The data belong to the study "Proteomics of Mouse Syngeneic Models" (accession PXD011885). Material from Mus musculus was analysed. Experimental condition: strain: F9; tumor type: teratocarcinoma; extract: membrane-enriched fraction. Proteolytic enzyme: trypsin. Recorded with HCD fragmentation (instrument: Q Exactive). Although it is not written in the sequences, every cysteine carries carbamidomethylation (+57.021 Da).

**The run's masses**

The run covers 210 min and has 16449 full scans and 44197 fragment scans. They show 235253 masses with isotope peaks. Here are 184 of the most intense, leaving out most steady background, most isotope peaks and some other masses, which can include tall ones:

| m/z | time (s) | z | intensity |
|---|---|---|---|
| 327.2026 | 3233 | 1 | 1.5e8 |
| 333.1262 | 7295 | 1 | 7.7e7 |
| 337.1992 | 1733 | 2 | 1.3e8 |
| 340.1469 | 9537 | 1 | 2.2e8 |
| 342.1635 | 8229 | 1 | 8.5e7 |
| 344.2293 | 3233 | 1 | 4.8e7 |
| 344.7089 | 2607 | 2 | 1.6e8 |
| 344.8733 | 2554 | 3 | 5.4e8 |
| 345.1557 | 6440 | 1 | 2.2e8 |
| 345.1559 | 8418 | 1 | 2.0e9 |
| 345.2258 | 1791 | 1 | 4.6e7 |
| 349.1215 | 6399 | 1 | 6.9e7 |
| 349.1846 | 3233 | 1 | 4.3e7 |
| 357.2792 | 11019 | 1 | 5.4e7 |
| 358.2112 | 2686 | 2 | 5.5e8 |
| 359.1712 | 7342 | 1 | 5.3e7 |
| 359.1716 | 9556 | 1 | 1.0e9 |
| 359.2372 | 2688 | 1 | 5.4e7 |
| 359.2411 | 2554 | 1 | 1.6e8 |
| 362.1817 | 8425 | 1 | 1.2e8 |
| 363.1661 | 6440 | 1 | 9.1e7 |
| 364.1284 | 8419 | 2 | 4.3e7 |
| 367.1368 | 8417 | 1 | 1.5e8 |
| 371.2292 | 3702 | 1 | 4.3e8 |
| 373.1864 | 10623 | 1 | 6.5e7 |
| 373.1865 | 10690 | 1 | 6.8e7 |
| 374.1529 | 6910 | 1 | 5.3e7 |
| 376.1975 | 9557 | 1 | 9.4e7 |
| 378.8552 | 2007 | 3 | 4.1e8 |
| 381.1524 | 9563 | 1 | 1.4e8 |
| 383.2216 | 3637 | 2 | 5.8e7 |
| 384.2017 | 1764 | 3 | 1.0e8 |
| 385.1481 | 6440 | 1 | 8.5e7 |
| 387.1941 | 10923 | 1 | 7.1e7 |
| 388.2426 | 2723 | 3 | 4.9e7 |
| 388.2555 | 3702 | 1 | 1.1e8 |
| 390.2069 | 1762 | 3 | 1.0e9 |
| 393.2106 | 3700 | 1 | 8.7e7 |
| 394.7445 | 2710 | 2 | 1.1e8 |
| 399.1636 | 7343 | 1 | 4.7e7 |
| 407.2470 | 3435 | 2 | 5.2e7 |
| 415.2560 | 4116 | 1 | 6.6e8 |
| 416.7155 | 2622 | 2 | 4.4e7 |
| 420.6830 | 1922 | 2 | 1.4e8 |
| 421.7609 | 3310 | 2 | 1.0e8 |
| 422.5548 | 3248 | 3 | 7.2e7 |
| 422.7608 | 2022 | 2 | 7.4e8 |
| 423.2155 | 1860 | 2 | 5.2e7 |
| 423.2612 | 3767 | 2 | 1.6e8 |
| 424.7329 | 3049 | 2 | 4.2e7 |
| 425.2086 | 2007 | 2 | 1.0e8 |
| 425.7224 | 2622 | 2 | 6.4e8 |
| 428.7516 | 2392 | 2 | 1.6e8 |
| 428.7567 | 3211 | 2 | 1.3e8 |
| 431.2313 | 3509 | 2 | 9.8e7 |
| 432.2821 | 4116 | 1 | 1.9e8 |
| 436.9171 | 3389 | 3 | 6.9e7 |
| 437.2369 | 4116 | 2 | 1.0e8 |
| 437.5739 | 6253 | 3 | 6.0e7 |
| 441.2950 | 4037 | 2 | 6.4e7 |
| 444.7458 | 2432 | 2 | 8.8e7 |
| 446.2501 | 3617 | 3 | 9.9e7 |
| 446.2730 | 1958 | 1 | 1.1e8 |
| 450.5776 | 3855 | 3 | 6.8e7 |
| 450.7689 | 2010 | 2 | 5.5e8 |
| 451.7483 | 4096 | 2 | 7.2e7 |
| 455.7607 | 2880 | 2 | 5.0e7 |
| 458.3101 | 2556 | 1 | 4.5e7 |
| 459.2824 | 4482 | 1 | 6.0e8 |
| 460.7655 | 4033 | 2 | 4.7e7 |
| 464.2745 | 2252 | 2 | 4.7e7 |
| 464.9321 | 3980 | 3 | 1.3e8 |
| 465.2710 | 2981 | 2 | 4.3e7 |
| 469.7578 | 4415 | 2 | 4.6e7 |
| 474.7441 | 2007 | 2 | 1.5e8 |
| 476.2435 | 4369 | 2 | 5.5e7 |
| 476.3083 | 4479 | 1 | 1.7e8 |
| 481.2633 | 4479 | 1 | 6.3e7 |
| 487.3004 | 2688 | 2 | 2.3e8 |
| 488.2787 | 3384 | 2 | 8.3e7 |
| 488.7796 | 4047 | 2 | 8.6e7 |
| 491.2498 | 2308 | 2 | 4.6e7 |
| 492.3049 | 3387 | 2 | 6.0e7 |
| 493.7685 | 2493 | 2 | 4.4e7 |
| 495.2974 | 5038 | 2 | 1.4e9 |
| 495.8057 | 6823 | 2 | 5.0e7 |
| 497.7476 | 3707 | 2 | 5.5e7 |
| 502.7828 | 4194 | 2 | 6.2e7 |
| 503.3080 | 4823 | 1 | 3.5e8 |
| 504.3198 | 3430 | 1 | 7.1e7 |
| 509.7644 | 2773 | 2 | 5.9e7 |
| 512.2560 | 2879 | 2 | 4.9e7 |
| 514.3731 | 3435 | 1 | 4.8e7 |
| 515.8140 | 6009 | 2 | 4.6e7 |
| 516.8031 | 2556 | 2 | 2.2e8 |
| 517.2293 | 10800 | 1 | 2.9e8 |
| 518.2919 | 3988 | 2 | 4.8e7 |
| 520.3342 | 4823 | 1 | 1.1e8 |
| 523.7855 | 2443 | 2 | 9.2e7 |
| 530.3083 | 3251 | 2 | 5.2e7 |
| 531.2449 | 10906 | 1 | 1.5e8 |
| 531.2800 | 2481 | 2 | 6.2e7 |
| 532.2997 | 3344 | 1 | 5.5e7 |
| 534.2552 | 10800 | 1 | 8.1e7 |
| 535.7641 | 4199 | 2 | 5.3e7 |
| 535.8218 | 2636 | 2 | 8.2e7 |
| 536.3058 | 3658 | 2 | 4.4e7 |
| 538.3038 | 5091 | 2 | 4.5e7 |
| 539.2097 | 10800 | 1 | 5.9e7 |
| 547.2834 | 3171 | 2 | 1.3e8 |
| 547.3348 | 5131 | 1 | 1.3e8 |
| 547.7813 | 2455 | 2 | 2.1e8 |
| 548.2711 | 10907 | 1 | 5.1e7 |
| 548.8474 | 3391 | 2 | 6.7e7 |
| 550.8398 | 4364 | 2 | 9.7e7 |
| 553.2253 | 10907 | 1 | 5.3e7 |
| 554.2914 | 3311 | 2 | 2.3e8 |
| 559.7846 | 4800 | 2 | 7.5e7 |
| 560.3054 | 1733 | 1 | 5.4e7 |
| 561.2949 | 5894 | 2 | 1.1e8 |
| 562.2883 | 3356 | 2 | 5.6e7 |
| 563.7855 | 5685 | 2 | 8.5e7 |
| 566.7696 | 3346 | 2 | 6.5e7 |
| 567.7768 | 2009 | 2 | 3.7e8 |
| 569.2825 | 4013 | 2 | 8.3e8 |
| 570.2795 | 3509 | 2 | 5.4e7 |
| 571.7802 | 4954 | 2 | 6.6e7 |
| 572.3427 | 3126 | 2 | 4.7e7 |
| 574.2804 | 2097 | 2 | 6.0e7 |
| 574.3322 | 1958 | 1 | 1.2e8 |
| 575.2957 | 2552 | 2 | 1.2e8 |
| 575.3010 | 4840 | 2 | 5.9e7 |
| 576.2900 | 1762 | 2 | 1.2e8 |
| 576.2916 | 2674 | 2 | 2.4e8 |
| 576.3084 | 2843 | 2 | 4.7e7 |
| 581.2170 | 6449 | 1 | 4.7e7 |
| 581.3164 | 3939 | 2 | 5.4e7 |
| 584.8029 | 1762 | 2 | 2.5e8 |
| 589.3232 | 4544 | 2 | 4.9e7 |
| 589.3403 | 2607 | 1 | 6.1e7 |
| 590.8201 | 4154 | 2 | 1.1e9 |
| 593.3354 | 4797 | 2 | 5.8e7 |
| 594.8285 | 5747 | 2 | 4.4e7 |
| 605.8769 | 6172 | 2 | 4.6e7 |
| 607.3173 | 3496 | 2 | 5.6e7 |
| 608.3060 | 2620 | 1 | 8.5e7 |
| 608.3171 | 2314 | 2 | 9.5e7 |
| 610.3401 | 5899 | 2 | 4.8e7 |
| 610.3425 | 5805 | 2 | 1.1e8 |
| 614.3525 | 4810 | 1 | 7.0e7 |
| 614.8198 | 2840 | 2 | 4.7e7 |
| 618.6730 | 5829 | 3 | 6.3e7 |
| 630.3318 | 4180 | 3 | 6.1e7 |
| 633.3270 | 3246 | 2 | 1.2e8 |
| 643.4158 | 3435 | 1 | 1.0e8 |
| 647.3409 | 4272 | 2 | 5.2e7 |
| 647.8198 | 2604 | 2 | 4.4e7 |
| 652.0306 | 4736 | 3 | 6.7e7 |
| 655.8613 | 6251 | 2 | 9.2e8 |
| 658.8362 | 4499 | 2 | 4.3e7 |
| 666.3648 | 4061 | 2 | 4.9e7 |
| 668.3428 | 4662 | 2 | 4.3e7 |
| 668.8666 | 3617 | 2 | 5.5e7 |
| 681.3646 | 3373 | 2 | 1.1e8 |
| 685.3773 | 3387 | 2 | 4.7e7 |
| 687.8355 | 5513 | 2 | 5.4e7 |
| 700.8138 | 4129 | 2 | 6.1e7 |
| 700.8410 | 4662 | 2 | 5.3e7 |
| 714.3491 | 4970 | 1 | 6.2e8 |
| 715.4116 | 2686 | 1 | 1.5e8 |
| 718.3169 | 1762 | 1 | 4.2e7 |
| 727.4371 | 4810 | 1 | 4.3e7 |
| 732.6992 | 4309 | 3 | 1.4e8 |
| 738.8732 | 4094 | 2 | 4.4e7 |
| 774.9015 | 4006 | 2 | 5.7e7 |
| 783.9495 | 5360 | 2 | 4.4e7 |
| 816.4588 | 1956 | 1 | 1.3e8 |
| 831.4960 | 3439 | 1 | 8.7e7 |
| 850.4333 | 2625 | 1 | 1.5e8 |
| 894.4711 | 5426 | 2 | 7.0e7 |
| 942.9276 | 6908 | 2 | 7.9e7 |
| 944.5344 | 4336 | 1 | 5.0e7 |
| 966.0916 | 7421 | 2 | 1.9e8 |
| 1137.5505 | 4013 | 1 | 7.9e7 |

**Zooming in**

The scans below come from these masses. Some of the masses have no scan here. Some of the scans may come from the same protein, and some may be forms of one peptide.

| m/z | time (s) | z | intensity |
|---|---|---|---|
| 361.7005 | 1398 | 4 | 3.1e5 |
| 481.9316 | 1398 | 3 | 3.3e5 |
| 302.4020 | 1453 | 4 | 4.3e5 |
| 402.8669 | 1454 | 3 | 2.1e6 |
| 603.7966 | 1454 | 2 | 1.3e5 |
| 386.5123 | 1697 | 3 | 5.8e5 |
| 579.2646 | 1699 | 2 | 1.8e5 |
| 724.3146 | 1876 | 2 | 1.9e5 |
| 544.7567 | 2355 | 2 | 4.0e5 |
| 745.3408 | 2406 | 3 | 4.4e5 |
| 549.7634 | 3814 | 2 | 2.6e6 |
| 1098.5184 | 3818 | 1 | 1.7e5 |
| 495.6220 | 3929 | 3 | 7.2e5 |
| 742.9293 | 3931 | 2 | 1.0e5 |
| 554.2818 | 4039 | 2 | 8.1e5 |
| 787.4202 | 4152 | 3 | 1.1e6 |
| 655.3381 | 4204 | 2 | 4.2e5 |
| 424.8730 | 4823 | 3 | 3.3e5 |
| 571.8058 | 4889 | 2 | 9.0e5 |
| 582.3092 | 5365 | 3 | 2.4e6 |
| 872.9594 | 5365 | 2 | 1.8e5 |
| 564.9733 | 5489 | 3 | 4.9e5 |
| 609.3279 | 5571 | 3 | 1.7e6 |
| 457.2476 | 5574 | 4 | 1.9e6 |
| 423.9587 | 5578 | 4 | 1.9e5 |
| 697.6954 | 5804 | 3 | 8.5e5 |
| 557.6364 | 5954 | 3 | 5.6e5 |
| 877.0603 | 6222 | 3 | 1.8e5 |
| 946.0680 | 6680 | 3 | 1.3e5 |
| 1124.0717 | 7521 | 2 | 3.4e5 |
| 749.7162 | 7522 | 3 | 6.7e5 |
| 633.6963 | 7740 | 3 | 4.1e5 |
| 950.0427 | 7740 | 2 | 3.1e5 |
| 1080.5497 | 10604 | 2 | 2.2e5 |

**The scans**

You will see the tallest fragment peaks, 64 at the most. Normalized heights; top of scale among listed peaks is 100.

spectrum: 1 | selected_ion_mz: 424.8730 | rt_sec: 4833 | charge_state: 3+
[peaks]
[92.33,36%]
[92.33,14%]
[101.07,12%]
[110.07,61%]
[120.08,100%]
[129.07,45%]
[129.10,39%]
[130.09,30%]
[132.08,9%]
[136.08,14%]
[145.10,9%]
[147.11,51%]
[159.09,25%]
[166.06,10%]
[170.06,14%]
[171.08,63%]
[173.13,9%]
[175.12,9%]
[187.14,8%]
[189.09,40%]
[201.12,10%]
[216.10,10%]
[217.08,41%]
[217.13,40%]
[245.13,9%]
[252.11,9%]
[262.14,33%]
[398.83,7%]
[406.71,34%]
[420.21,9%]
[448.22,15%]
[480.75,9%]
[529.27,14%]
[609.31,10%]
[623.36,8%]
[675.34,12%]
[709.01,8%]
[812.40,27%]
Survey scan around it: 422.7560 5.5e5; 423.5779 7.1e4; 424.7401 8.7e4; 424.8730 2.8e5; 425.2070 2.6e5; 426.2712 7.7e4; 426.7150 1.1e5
Sequence: TDPFHNIWDK
Confidence: 0.99
Annotation: [(110.07, "immonium H"), (120.08, "immonium F"), (129.10, "y_1-H2O"), (130.09, "y_1-NH3"), (147.11, "y_1"), (159.09, "immonium W"), (189.09, "a_2"), (216.10, "y_3-NH3^2"), (217.08, "b_2"), (217.13, "int PF-CO"), (245.13, "int PF"), (252.11, "int HN"), (262.14, "y_2"), (406.71, "y_6^2"), (448.22, "y_3"), (609.31, "int PFHNI"), (675.34, "y_5"), (812.40, "y_6")]

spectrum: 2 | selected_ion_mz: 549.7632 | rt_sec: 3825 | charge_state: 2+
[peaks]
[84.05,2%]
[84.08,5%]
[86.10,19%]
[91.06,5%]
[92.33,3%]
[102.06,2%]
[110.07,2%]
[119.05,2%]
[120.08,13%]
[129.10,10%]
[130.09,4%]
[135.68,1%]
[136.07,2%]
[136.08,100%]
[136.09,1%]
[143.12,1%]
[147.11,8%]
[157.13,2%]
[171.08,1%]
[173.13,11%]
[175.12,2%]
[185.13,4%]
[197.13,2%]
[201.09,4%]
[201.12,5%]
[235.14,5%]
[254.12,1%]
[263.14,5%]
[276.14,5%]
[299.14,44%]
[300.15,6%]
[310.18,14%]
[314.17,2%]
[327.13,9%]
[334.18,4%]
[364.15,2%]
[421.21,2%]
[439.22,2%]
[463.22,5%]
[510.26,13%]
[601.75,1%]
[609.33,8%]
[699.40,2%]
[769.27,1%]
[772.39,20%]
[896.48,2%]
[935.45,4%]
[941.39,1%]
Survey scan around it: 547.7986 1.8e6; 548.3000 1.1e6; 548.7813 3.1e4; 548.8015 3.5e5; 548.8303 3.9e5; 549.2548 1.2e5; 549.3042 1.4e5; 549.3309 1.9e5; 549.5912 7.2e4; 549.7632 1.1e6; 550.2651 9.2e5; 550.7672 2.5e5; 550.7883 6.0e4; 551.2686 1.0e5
Sequence: YYYVAEYK
Confidence: 0.99
Annotation: [(84.05, "immonium E-H2O"), (84.08, "immonium K-NH3"), (102.06, "immonium E"), (129.10, "y_1-H2O"), (130.09, "y_1-NH3"), (136.08, "immonium Y"), (147.11, "y_1"), (201.09, "int AE"), (235.14, "int YV-CO"), (263.14, "int YV"), (299.14, "a_2"), (310.18, "y_2"), (327.13, "b_2"), (334.18, "int YVA"), (364.15, "int AEY"), (421.21, "y_3-H2O"), (439.22, "y_3"), (463.22, "int YVAE"), (510.26, "y_4"), (609.33, "y_5"), (772.39, "y_6"), (935.45, "y_7")]

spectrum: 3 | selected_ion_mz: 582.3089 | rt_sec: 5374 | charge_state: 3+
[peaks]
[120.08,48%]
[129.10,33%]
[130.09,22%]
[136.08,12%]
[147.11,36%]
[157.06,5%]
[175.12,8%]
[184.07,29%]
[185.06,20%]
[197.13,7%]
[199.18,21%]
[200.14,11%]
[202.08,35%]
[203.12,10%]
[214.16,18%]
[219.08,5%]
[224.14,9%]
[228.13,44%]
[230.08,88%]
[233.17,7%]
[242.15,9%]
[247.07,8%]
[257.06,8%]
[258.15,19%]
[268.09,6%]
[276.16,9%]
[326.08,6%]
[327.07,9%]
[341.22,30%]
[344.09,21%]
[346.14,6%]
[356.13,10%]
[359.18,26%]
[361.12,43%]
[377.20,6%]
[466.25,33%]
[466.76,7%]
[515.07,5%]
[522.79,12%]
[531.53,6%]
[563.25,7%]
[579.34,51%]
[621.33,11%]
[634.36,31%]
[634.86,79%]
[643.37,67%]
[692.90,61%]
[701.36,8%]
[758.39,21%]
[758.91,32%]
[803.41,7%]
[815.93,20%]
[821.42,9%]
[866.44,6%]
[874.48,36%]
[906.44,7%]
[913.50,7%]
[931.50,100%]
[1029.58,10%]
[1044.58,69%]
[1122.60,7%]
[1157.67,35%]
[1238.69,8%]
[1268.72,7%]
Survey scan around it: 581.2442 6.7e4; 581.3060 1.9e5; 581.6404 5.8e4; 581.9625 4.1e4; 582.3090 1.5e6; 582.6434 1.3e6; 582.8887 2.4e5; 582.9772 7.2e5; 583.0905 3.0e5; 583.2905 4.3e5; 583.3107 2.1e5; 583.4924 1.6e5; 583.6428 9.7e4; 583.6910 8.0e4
Sequence: NDMVQLLGPRPFTEK
Confidence: 0.99
Annotation: [(120.08, "immonium F"), (129.10, "y_1-H2O"), (130.09, "y_1-NH3"), (147.11, "y_1"), (200.14, "int VQ-CO"), (202.08, "a_2"), (214.16, "int QL-CO"), (219.08, "int DM-CO"), (228.13, "int VQ"), (230.08, "b_2"), (242.15, "int QL"), (247.07, "int DM"), (258.15, "y_2-H2O"), (276.16, "y_2"), (341.22, "int VQL"), (344.09, "b_3-NH3"), (359.18, "int MVQ"), (361.12, "b_3"), (377.20, "y_3"), (466.25, "y_8^2"), (522.79, "y_9^2"), (579.34, "y_10^2"), (621.33, "y_5"), (634.36, "y_11-H2O^2"), (634.86, "y_11-NH3^2"), (643.37, "y_11^2"), (692.90, "y_12^2"), (815.93, "y_14^2"), (874.48, "y_7"), (931.50, "y_8"), (1044.58, "y_9"), (1157.67, "y_10")]

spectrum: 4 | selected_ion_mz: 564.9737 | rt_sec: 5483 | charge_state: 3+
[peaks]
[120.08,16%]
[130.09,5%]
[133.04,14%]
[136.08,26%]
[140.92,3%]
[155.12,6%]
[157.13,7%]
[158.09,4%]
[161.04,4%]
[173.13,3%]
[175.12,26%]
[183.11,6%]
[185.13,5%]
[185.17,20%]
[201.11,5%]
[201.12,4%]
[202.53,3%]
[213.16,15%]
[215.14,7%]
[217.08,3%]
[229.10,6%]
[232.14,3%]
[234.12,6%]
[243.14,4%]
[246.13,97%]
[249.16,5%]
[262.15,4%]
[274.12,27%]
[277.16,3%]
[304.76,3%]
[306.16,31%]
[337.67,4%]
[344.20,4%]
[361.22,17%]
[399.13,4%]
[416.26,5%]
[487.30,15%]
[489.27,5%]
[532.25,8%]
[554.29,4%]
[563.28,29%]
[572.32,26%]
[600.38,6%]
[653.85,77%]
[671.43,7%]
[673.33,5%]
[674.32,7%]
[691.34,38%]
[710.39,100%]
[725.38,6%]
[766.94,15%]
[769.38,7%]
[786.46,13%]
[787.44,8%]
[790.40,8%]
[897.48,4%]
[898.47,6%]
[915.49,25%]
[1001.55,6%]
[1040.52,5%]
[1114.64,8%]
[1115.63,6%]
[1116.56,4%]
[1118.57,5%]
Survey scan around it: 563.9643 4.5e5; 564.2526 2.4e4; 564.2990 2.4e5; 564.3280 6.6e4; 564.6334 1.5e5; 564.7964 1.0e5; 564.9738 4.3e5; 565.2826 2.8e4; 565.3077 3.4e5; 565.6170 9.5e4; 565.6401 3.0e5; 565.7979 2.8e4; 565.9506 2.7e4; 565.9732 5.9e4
Sequence: CLIYTQILRPEMR
Confidence: 0.99
Annotation: [(133.04, "a_1"), (136.08, "immonium Y"), (158.09, "y_1-NH3"), (175.12, "y_1"), (246.13, "a_2"), (249.16, "int IY-CO"), (274.12, "b_2"), (277.16, "int IY"), (306.16, "y_2"), (532.25, "y_4"), (572.32, "y_9^2"), (653.85, "y_10^2"), (710.39, "y_11^2"), (766.94, "y_12^2")]

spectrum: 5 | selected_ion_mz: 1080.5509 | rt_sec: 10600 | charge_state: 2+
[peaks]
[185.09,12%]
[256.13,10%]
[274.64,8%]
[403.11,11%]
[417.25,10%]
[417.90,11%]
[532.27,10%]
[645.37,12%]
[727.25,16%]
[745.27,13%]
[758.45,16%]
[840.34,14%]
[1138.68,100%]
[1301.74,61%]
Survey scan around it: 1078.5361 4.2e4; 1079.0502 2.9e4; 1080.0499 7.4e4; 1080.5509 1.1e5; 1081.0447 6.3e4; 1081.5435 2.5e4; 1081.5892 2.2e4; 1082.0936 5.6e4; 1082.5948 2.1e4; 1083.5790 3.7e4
Sequence: AAGGDGDDSLYPIAVLIDELR
Confidence: 0.90
Annotation: [(403.11, "int DGDD"), (417.25, "y_3"), (532.27, "y_4"), (645.37, "y_5"), (758.45, "y_6"), (1138.68, "y_10"), (1301.74, "y_11")]

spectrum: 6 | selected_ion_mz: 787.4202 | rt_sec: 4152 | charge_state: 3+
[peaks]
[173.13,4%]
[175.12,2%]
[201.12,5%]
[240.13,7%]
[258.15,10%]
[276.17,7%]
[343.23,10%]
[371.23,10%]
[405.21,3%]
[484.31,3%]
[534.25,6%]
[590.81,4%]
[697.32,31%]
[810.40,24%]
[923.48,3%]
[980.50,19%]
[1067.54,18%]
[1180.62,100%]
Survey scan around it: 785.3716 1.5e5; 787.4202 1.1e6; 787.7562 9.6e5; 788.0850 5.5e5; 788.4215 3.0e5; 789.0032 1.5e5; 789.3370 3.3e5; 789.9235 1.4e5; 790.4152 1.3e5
Sequence: [-17.0265]-QIKLQIWDTAGQESFRSITR
Confidence: 0.60
Annotation: [(173.13, "int SI-CO"), (175.12, "y_1"), (201.12, "int SI"), (276.17, "y_2"), (590.81, "b_10^2"), (1180.62, "b_10")]

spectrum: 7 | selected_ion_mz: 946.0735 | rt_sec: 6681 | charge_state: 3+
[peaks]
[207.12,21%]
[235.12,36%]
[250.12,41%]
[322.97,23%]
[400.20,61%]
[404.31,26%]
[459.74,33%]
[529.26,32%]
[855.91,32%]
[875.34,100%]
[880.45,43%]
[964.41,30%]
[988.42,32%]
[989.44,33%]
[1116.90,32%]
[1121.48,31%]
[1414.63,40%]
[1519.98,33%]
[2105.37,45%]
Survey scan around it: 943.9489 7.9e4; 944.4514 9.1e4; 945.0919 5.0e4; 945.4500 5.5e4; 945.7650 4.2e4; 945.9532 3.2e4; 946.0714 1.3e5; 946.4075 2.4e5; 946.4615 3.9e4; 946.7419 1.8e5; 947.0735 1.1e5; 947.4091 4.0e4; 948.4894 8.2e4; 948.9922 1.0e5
Sequence: NYYESHLGSSYITDSMLEDCAPHF
Confidence: 0.60
Annotation: [(207.12, "int PH-CO"), (235.12, "int PH"), (250.12, "a_2"), (400.20, "y_3"), (875.34, "y_7"), (964.41, "b_8"), (988.42, "y_8"), (989.44, "y_8 M+1"), (1414.63, "b_12")]

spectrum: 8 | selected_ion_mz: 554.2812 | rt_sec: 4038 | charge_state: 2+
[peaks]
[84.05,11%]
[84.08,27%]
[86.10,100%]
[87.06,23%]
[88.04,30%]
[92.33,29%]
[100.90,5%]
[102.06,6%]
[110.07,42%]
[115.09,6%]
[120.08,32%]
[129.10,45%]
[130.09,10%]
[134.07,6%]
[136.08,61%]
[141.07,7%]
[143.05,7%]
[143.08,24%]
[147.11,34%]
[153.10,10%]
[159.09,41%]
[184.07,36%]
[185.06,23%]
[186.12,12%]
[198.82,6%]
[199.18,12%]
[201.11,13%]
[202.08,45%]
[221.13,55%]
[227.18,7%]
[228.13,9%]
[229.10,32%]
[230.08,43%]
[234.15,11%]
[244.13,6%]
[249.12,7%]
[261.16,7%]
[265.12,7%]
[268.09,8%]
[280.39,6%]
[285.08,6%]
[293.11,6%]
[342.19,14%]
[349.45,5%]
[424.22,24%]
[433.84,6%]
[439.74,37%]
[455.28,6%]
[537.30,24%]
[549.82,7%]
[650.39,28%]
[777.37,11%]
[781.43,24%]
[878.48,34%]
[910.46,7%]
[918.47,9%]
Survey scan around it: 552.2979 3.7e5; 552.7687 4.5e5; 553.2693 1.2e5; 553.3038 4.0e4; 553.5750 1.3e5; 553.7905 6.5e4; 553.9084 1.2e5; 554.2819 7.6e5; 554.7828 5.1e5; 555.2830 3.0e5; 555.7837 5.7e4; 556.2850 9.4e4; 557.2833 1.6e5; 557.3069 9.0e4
Sequence: NDPMLLYNK
Confidence: 0.99
Annotation: [(84.08, "immonium K-NH3"), (86.10, "immonium L/I"), (87.06, "a_1"), (88.04, "immonium D"), (129.10, "y_1-H2O"), (130.09, "y_1-NH3"), (136.08, "immonium Y"), (147.11, "y_1"), (199.18, "int LL-CO"), (201.11, "int PM-CO"), (202.08, "a_2"), (227.18, "int LL"), (229.10, "int PM"), (230.08, "b_2"), (244.13, "y_2-NH3"), (261.16, "y_2"), (342.19, "int PML"), (424.22, "y_3"), (439.74, "y_7^2"), (537.30, "y_4"), (650.39, "y_5"), (781.43, "y_6"), (878.48, "y_7")]

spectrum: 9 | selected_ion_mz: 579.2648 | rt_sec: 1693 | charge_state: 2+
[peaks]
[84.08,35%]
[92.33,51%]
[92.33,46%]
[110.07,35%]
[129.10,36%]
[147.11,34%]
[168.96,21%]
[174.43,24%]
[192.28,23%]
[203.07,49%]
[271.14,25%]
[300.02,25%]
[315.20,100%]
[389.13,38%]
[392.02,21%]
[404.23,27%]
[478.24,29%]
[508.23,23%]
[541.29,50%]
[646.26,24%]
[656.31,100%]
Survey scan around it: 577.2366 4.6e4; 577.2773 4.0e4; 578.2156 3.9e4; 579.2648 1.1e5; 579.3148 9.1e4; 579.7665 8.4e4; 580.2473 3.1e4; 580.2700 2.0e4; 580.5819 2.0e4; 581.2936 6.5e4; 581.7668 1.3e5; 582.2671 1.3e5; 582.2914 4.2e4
Sequence: SDADIDHTAGR
Confidence: 0.99
Annotation: [(110.07, "immonium H"), (203.07, "b_2"), (271.14, "y_5^2"), (389.13, "b_4"), (404.23, "y_4"), (478.24, "y_9^2"), (541.29, "y_5"), (656.31, "y_6")]

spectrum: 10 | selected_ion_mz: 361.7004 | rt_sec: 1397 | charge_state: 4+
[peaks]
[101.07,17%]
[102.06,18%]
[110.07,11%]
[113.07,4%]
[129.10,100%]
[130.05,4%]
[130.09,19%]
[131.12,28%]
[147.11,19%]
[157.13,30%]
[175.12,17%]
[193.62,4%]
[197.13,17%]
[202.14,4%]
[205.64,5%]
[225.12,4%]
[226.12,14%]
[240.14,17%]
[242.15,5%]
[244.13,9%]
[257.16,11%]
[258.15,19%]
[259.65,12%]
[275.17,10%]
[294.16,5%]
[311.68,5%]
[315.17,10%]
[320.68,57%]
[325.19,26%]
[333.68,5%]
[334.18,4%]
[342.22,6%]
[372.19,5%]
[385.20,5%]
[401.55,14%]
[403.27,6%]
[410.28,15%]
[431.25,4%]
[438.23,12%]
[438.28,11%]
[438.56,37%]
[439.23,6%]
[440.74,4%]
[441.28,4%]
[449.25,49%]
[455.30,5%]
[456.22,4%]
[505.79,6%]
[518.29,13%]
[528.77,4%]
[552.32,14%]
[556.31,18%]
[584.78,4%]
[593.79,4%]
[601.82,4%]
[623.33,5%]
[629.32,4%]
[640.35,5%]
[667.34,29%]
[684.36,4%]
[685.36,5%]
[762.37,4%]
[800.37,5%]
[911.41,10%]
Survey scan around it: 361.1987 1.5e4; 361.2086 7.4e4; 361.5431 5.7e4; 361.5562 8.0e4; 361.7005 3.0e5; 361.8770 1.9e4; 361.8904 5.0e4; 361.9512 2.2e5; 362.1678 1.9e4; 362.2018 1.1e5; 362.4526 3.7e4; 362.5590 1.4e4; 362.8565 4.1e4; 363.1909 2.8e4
Sequence: LQGK[+28.0313]INDEDKQK
Confidence: 0.85
Annotation: [(101.07, "immonium Q"), (102.06, "immonium E"), (129.10, "y_1-H2O"), (130.09, "y_1-NH3"), (147.11, "y_1"), (193.62, "y_3-NH3^2"), (202.14, "y_3^2"), (225.12, "b_2-NH3"), (242.15, "b_2"), (257.16, "y_2-H2O"), (258.15, "y_2-NH3"), (259.65, "y_4^2"), (275.17, "y_2"), (315.17, "y_5-H2O^2"), (401.55, "y_10^3"), (403.27, "y_3"), (455.30, "b_4"), (518.29, "y_4"), (601.82, "y_10^2"), (629.32, "y_5-H2O"), (762.37, "y_6")]

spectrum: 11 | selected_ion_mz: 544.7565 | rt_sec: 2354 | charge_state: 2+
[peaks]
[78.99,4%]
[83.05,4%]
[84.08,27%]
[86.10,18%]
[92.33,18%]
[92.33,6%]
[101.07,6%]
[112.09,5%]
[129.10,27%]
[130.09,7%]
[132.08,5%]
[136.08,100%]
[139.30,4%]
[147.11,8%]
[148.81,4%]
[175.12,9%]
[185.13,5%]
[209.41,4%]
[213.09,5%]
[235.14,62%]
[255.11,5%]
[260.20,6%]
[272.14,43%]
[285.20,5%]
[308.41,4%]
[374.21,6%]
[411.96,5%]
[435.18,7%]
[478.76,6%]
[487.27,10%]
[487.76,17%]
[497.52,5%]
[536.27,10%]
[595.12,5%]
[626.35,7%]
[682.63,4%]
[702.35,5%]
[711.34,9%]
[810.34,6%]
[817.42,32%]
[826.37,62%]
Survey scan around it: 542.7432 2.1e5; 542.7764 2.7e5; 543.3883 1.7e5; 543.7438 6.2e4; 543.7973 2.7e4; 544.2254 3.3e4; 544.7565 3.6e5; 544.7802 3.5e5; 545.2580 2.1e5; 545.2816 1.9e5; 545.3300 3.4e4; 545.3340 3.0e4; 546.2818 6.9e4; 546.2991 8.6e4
Sequence: not identified

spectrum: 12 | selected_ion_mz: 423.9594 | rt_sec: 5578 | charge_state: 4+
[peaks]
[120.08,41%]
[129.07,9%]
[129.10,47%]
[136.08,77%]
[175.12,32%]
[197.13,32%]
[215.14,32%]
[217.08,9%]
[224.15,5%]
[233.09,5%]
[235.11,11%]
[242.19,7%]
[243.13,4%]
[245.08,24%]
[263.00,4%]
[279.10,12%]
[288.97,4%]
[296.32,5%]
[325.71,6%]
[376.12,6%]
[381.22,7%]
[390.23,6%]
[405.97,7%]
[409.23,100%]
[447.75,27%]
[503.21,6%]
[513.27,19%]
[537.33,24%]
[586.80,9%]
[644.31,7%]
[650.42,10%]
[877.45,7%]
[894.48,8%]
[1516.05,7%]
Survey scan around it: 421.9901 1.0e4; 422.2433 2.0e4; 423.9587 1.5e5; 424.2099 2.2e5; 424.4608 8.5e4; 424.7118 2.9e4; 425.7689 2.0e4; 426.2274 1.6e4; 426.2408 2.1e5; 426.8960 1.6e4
Sequence: EIYDFMDELKPHR
Confidence: 0.99
Annotation: [(120.08, "immonium F"), (136.08, "immonium Y"), (175.12, "y_1"), (215.14, "a_2"), (217.08, "int DE-CO"), (242.19, "int LK"), (243.13, "b_2"), (245.08, "int DE"), (279.10, "int YD"), (325.71, "y_5^2"), (376.12, "int MDE"), (381.22, "y_6-H2O^2"), (390.23, "y_6^2"), (409.23, "y_3"), (447.75, "y_7^2"), (503.21, "b_4-H2O"), (513.27, "y_8^2"), (537.33, "y_4"), (586.80, "y_9^2"), (644.31, "y_10^2"), (650.42, "y_5"), (877.45, "y_7-NH3"), (894.48, "y_7")]

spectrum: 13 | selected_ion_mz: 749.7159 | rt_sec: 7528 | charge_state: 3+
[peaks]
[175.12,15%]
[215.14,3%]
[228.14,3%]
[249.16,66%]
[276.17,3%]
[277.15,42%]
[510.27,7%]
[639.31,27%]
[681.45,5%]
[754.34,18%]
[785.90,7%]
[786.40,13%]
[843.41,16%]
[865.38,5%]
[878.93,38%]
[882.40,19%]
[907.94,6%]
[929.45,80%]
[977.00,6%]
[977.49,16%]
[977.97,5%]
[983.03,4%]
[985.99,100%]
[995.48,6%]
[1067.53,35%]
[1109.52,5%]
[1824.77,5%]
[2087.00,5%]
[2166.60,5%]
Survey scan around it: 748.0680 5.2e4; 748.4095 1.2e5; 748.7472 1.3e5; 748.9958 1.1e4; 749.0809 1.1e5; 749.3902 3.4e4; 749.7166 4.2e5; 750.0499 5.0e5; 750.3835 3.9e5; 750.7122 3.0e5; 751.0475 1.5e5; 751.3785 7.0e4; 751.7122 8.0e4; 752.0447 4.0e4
Sequence: IYLTADNLVLNLQDESFTR, carrying a sodium ion in place of a proton (+21.982 Da) at an undetermined site
Confidence: 0.90
Annotation: [(175.12, "y_1"), (215.14, "int LT"), (228.14, "int NL"), (249.16, "a_2"), (276.17, "y_2"), (277.15, "b_2"), (510.27, "y_4"), (639.31, "y_5"), (754.34, "y_6"), (843.41, "y_14^2"), (878.93, "y_15^2"), (882.40, "y_7"), (929.45, "y_16^2"), (977.00, "y_17-H2O^2"), (977.49, "y_17-NH3^2"), (985.99, "y_17^2"), (995.48, "y_8"), (1067.53, "y_18^2"), (1109.52, "y_9")]

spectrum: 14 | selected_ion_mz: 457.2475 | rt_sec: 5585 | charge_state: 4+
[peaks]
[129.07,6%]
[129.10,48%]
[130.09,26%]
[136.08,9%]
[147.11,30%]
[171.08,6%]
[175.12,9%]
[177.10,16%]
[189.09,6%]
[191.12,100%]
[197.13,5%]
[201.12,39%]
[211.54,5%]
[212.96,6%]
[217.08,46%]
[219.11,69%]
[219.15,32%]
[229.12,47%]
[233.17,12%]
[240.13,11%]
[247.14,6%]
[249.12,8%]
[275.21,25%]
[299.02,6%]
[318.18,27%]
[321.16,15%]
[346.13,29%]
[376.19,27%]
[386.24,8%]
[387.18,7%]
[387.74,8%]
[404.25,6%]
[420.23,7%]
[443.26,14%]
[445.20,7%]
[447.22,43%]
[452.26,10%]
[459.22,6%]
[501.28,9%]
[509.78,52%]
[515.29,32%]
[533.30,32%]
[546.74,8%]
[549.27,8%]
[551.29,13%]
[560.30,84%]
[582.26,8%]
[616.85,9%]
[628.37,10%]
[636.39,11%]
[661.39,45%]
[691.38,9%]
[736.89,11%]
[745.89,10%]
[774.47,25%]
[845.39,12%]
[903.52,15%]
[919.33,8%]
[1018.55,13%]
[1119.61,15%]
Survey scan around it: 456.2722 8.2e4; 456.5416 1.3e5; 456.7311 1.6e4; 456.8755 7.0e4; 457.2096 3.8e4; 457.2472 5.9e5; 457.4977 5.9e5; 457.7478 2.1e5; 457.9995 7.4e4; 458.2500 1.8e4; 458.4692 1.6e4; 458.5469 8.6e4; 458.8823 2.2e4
Sequence: AFVEFLTDEIKEEKK
Confidence: 0.99
Annotation: [(129.10, "y_1-H2O"), (130.09, "y_1-NH3"), (147.11, "y_1"), (189.09, "int TD-CO"), (191.12, "a_2"), (201.12, "int VE-CO"), (217.08, "int TD"), (219.11, "b_2"), (219.15, "int FV-CO"), (229.12, "int VE"), (247.14, "int FV"), (275.21, "y_2"), (318.18, "b_3"), (346.13, "int TDE"), (376.19, "int FVE"), (386.24, "y_3-H2O"), (387.74, "y_6^2"), (404.25, "y_3"), (443.26, "y_7-H2O^2"), (447.22, "b_4"), (452.26, "y_7^2"), (509.78, "y_8^2"), (515.29, "y_4-H2O"), (533.30, "y_4"), (551.29, "y_9-H2O^2"), (560.30, "y_9^2"), (616.85, "y_10^2"), (661.39, "y_5"), (745.89, "y_12-H2O^2"), (774.47, "y_6"), (903.52, "y_7"), (1018.55, "y_8"), (1119.61, "y_9")]

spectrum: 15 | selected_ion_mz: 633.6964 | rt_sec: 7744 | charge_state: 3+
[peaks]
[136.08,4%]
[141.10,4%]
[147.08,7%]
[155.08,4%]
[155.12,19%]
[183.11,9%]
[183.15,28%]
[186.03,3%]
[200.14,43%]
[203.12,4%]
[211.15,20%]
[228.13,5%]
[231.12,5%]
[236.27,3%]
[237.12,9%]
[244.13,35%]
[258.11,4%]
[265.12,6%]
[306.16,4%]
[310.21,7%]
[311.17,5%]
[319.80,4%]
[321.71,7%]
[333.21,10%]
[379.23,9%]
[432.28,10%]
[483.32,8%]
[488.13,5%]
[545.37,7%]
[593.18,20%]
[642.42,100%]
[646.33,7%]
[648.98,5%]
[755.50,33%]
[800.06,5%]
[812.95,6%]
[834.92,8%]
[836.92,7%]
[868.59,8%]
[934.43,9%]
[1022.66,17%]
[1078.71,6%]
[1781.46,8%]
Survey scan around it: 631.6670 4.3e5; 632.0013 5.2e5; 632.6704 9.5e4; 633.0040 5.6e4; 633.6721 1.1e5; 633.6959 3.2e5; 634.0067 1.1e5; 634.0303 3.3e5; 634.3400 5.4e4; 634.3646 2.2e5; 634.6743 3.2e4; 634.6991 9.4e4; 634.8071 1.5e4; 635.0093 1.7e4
Sequence: VMQEEIFGPILPIVSVK
Confidence: 0.99
Annotation: [(155.08, "int GP"), (183.15, "int PI-CO"), (203.12, "a_2"), (211.15, "int PI"), (231.12, "b_2"), (258.11, "int QE"), (310.21, "int PIV"), (321.71, "y_6^2"), (333.21, "y_3"), (432.28, "y_4"), (483.32, "y_9^2"), (545.37, "y_5"), (642.42, "y_6"), (755.50, "y_7"), (868.59, "y_8"), (934.43, "b_8"), (1022.66, "y_10")]

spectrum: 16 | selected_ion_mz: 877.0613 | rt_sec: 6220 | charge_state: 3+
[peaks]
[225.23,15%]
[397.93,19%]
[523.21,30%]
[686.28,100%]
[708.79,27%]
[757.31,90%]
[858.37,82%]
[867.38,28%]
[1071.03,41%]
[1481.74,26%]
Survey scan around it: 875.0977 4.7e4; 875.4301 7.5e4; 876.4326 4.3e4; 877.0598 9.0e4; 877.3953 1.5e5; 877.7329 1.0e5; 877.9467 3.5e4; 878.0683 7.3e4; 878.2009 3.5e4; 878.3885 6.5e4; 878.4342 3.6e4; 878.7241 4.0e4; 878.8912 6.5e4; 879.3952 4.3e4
Sequence: EDEDPYRPPTSEELLTAYGCMR
Confidence: 0.90
Annotation: [(523.21, "y_4"), (686.28, "y_5"), (708.79, "b_12^2"), (757.31, "y_6"), (858.37, "y_7"), (1071.03, "y_18^2")]

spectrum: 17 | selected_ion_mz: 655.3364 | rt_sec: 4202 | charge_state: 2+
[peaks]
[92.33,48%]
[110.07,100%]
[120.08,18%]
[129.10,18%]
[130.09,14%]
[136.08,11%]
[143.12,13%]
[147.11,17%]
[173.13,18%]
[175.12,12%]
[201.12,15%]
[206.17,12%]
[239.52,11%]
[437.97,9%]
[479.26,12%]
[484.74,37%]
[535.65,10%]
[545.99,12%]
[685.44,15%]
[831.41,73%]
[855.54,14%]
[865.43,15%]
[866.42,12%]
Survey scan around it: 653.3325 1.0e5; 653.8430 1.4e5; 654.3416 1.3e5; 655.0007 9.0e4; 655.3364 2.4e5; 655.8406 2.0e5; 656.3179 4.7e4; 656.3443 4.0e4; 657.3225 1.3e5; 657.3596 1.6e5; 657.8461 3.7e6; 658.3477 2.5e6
Sequence: no confident match

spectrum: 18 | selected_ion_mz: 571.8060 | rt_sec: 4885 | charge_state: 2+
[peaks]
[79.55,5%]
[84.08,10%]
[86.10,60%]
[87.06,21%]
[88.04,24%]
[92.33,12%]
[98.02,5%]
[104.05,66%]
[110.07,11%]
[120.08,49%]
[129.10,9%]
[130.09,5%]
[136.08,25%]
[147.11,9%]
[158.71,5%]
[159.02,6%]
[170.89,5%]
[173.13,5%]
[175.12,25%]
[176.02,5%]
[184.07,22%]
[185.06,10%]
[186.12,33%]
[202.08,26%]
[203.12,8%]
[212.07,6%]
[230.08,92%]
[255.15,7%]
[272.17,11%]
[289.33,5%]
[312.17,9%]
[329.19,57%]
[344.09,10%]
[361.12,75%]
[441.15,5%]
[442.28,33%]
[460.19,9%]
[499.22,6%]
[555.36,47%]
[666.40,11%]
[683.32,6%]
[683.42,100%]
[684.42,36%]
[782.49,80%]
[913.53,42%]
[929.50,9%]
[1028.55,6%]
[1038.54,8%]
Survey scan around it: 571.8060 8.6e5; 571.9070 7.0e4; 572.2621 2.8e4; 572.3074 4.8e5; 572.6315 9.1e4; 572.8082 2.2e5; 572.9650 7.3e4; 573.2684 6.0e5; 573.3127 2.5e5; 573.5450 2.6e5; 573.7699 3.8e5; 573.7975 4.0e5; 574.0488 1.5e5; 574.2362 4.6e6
Relative to scan 3, this peptide measures about 602.31 Da lighter. Shared peaks include scan 3's b_2 and b_3. Moved by the same mass: scan 3's y_7 to 272.17 (y_2 here), y_8 to 329.19 (y_3 here), y_9 to 442.28 (y_4 here), y_10 to 555.36 (y_5 here).
Sequence: NDMVQLLGPR
Confidence: 0.99
Annotation: [(86.10, "immonium L/I"), (87.06, "a_1"), (88.04, "immonium D"), (104.05, "immonium M"), (175.12, "y_1"), (202.08, "a_2"), (212.07, "b_2-H2O"), (230.08, "b_2"), (255.15, "y_2-NH3"), (272.17, "y_2"), (312.17, "y_3-NH3"), (329.19, "y_3"), (344.09, "b_3-NH3"), (361.12, "b_3"), (442.28, "y_4"), (460.19, "b_4"), (555.36, "y_5"), (666.40, "y_6-NH3"), (683.32, "b_6-H2O"), (683.42, "y_6"), (782.49, "y_7"), (913.53, "y_8"), (1028.55, "y_9")]

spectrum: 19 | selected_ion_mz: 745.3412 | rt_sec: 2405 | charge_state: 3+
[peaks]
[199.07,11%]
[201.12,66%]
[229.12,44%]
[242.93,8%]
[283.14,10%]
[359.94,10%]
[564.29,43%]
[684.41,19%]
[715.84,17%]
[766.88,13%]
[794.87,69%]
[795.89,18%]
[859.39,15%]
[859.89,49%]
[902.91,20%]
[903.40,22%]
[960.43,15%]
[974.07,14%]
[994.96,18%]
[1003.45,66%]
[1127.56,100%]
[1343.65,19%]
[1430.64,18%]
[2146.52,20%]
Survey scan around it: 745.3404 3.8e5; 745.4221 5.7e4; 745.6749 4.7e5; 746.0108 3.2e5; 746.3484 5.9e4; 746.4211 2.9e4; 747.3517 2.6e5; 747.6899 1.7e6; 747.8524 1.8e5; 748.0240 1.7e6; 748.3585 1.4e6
Sequence: VESNSEGTSSEPCADRPNAVK
Confidence: 0.90
Annotation: [(201.12, "a_2"), (229.12, "b_2"), (283.14, "int PNA"), (564.29, "y_10^2"), (684.41, "y_6"), (715.84, "y_13^2"), (794.87, "y_15^2"), (859.39, "y_16^2"), (902.91, "y_17^2"), (1003.45, "y_19^2"), (1127.56, "y_10")]

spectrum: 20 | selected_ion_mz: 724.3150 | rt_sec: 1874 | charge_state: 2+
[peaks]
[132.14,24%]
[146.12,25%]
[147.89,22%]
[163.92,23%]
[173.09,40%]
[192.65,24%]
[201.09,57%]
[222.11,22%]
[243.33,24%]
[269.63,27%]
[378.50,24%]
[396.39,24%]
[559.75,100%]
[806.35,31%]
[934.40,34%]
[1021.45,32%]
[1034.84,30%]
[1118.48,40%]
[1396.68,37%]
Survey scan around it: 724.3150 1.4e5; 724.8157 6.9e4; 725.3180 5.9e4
Sequence: AEEPSGADDSPSGTK
Confidence: 0.90
Annotation: [(173.09, "a_2"), (201.09, "b_2"), (559.75, "y_12^2"), (806.35, "y_8"), (934.40, "y_10"), (1021.45, "y_11"), (1118.48, "y_12")]

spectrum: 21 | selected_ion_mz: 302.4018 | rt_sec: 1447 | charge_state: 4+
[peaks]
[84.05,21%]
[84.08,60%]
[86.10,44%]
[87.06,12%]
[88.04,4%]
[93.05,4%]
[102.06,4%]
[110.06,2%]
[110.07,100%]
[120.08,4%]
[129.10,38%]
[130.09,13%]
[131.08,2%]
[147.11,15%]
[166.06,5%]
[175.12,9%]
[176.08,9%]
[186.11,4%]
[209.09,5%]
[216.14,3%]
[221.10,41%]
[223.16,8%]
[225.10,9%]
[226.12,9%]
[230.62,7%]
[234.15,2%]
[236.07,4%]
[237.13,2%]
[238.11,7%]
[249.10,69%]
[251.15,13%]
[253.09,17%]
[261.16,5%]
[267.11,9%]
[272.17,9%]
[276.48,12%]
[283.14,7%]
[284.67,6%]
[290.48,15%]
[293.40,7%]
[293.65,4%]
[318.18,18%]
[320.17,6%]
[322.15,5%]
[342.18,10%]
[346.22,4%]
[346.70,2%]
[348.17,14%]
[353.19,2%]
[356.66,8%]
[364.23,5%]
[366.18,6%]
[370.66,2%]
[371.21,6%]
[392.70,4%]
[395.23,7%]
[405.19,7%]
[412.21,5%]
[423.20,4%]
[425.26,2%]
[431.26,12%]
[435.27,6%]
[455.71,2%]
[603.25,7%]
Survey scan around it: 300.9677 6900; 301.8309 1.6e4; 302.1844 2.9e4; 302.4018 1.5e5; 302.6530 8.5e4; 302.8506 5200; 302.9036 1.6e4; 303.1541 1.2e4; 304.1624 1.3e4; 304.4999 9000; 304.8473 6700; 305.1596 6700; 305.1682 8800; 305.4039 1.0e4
Sequence: EHVGTDHLGNK
Confidence: 0.90
Annotation: [(84.05, "immonium E-H2O"), (84.08, "immonium K-NH3"), (86.10, "immonium L/I"), (87.06, "immonium N"), (88.04, "immonium D"), (102.06, "a_1"), (110.07, "immonium H"), (129.10, "y_1-H2O"), (130.09, "y_1-NH3"), (131.08, "y_2^2"), (147.11, "y_1"), (216.14, "y_4^2"), (223.16, "int HL-CO"), (225.10, "int DH-CO"), (237.13, "int HV"), (249.10, "b_2-H2O"), (251.15, "int HL"), (253.09, "int DH"), (261.16, "y_2"), (267.11, "b_2"), (284.67, "y_5^2"), (318.18, "y_3"), (342.18, "y_6^2"), (348.17, "b_3-H2O"), (366.18, "b_3"), (392.70, "y_7^2"), (405.19, "b_4-H2O"), (412.21, "y_8-H2O^2"), (423.20, "b_4"), (431.26, "y_4")]

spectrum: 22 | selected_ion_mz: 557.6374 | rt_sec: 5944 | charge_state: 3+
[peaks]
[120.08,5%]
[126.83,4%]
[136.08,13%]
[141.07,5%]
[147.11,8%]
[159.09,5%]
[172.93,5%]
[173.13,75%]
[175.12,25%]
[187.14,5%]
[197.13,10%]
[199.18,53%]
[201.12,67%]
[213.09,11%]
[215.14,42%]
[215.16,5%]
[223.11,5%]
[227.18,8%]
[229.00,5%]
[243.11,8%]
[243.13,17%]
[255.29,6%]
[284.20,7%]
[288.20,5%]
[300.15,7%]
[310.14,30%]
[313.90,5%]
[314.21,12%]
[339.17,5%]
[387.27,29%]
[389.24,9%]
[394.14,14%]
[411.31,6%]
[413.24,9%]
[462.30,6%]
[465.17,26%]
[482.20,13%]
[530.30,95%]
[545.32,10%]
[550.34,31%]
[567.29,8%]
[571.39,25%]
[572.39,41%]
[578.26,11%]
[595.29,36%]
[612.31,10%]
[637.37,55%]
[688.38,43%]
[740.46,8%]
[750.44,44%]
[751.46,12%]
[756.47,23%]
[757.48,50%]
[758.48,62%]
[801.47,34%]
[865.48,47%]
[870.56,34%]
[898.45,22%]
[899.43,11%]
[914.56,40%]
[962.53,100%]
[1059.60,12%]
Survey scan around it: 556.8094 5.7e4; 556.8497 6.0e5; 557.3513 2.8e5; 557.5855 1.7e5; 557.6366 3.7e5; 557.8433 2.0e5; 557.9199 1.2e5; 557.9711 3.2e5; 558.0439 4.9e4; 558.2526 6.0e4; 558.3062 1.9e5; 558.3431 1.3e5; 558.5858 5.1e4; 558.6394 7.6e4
Sequence: AANNGALPPDLSYIVR
Confidence: 0.99
Annotation: [(136.08, "immonium Y"), (175.12, "y_1"), (243.11, "int NGA"), (310.14, "int PPD"), (387.27, "y_3"), (482.20, "b_6-NH3"), (530.30, "y_9^2"), (550.34, "y_4"), (595.29, "b_7-NH3"), (612.31, "b_7"), (637.37, "y_5"), (750.44, "y_6"), (865.48, "y_7"), (962.53, "y_8"), (1059.60, "y_9")]

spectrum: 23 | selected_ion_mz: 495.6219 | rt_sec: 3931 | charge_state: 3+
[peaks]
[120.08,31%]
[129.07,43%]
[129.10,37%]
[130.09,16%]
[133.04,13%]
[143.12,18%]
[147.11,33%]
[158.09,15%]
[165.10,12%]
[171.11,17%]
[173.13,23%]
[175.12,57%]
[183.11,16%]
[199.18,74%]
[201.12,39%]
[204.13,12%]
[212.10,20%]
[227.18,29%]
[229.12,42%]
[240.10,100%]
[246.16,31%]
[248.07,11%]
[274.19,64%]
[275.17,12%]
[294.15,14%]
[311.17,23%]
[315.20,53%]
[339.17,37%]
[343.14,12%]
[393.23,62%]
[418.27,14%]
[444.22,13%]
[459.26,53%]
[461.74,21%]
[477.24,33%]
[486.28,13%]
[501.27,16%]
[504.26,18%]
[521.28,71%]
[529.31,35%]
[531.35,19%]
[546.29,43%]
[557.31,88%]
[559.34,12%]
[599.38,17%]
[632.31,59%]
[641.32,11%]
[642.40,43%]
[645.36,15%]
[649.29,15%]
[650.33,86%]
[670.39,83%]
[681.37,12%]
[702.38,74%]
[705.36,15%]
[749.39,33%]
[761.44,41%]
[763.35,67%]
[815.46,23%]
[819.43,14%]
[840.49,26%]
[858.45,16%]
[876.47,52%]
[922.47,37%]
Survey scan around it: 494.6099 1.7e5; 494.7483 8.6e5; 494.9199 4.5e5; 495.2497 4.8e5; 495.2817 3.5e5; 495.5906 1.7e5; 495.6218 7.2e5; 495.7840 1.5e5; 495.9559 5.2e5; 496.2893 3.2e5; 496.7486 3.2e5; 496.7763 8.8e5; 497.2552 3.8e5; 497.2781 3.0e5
Sequence: REASLILGVSPSAGK
Confidence: 0.99
Annotation: [(129.10, "y_1-H2O"), (130.09, "y_1-NH3"), (147.11, "y_1"), (204.13, "y_2"), (275.17, "y_3"), (444.22, "b_4"), (459.26, "y_5"), (529.31, "a_5"), (546.29, "y_6"), (557.31, "b_5"), (645.36, "y_7"), (670.39, "b_6"), (702.38, "y_8"), (815.46, "y_9"), (840.49, "b_8")]
Further peaks fit a co-eluting peptide: LLMMGEPAK/2 at m/z 495.26, with b_2 227.18, y_3 315.20, y_5 501.27, y_6 632.31, y_7 763.35

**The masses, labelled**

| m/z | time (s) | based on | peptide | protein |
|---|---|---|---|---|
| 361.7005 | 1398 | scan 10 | LQGK[+28.0313]INDEDKQK | Hspa8 |
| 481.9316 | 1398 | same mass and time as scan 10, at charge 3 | LQGK[+28.0313]INDEDKQK | Hspa8 |
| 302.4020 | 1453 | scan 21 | EHVGTDHLGNK | Ndufaf2 |
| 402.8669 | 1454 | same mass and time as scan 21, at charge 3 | EHVGTDHLGNK | Ndufaf2 |
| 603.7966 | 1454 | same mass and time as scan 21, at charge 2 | EHVGTDHLGNK | Ndufaf2 |
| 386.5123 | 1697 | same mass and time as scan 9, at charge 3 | SDADIDHTAGR | Dnajc15 |
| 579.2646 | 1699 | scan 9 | SDADIDHTAGR | Dnajc15 |
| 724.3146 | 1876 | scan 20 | AEEPSGADDSPSGTK | Zc3h11a |
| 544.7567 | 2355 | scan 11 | unassigned | - |
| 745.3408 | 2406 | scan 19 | VESNSEGTSSEPCADRPNAVK | Pou5f1 |
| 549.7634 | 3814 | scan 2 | YYYVAEYK | Ndufaf2 |
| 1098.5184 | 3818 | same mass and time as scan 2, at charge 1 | YYYVAEYK | Ndufaf2 |
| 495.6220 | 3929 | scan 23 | REASLILGVSPSAGK | Dnajc15 |
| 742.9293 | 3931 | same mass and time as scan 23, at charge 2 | REASLILGVSPSAGK | Dnajc15 |
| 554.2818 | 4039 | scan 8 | NDPMLLYNK | Mme |
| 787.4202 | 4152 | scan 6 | [-17.0265]-QIKLQIWDTAGQESFRSITR (uncertain) | Rab2a (or a close relative), if the peptide is right |
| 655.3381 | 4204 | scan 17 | unassigned | - |
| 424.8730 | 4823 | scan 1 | TDPFHNIWDK | Ptdss2 |
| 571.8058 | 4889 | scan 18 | NDMVQLLGPR | Afg3l2 |
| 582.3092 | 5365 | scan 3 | NDMVQLLGPRPFTEK | Afg3l2 |
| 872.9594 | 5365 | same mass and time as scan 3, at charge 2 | NDMVQLLGPRPFTEK | Afg3l2 |
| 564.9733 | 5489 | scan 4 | CLIYTQILRPEMR | Cd38 |
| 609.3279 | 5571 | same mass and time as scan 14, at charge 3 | AFVEFLTDEIKEEKK | C1qbp |
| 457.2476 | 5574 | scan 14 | AFVEFLTDEIKEEKK | C1qbp |
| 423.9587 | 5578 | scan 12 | EIYDFMDELKPHR | Ptdss2 |
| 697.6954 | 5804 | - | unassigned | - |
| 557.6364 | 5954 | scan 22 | AANNGALPPDLSYIVR | Cyc1 |
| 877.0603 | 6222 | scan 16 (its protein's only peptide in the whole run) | EDEDPYRPPTSEELLTAYGCMR | Lsg1 (rests on one peptide) |
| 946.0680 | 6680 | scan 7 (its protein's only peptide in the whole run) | NYYESHLGSSYITDSMLEDCAPHF (uncertain) | Gde1, if the peptide is right (rests on one peptide) |
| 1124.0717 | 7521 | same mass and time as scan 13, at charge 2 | IYLTADNLVLNLQDESFTR + a sodium ion in place of a proton (+21.982 Da) (site open) | Phb2 |
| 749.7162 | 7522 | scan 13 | IYLTADNLVLNLQDESFTR with a sodium ion in place of a proton (+21.982 Da); the site is not settled | Phb2 |
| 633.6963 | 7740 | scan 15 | VMQEEIFGPILPIVSVK | Aldh3a2 |
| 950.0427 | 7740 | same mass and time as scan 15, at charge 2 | VMQEEIFGPILPIVSVK | Aldh3a2 |
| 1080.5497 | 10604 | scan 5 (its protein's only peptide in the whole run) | AAGGDGDDSLYPIAVLIDELR | Ppp2r1b (rests on one peptide) |

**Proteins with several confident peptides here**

- Scans 1 and 12: 2 peptides of Phosphatidylserine synthase 2 (Ptdss2, Q9Z1X2). These scans cover residues 161-170 and 342-354 of its 473 residues.
- Scans 2 and 21: 2 peptides of NADH dehydrogenase [ubiquinone] 1 alpha subcomplex assembly factor 2 (Ndufaf2, Q59J78). These scans cover residues 21-39 of its 168 residues.
- Scans 3 and 18: 2 peptides of Mitochondrial inner membrane m-AAA protease component AFG3L2 (Afg3l2, Q8JZQ2). These scans cover residues 738-752 of its 802 residues.
- Scans 9 and 23: 2 peptides of DnaJ homolog subfamily C member 15 (Dnajc15, Q78YY6). These scans cover residues 26-36 and 93-107 of its 149 residues.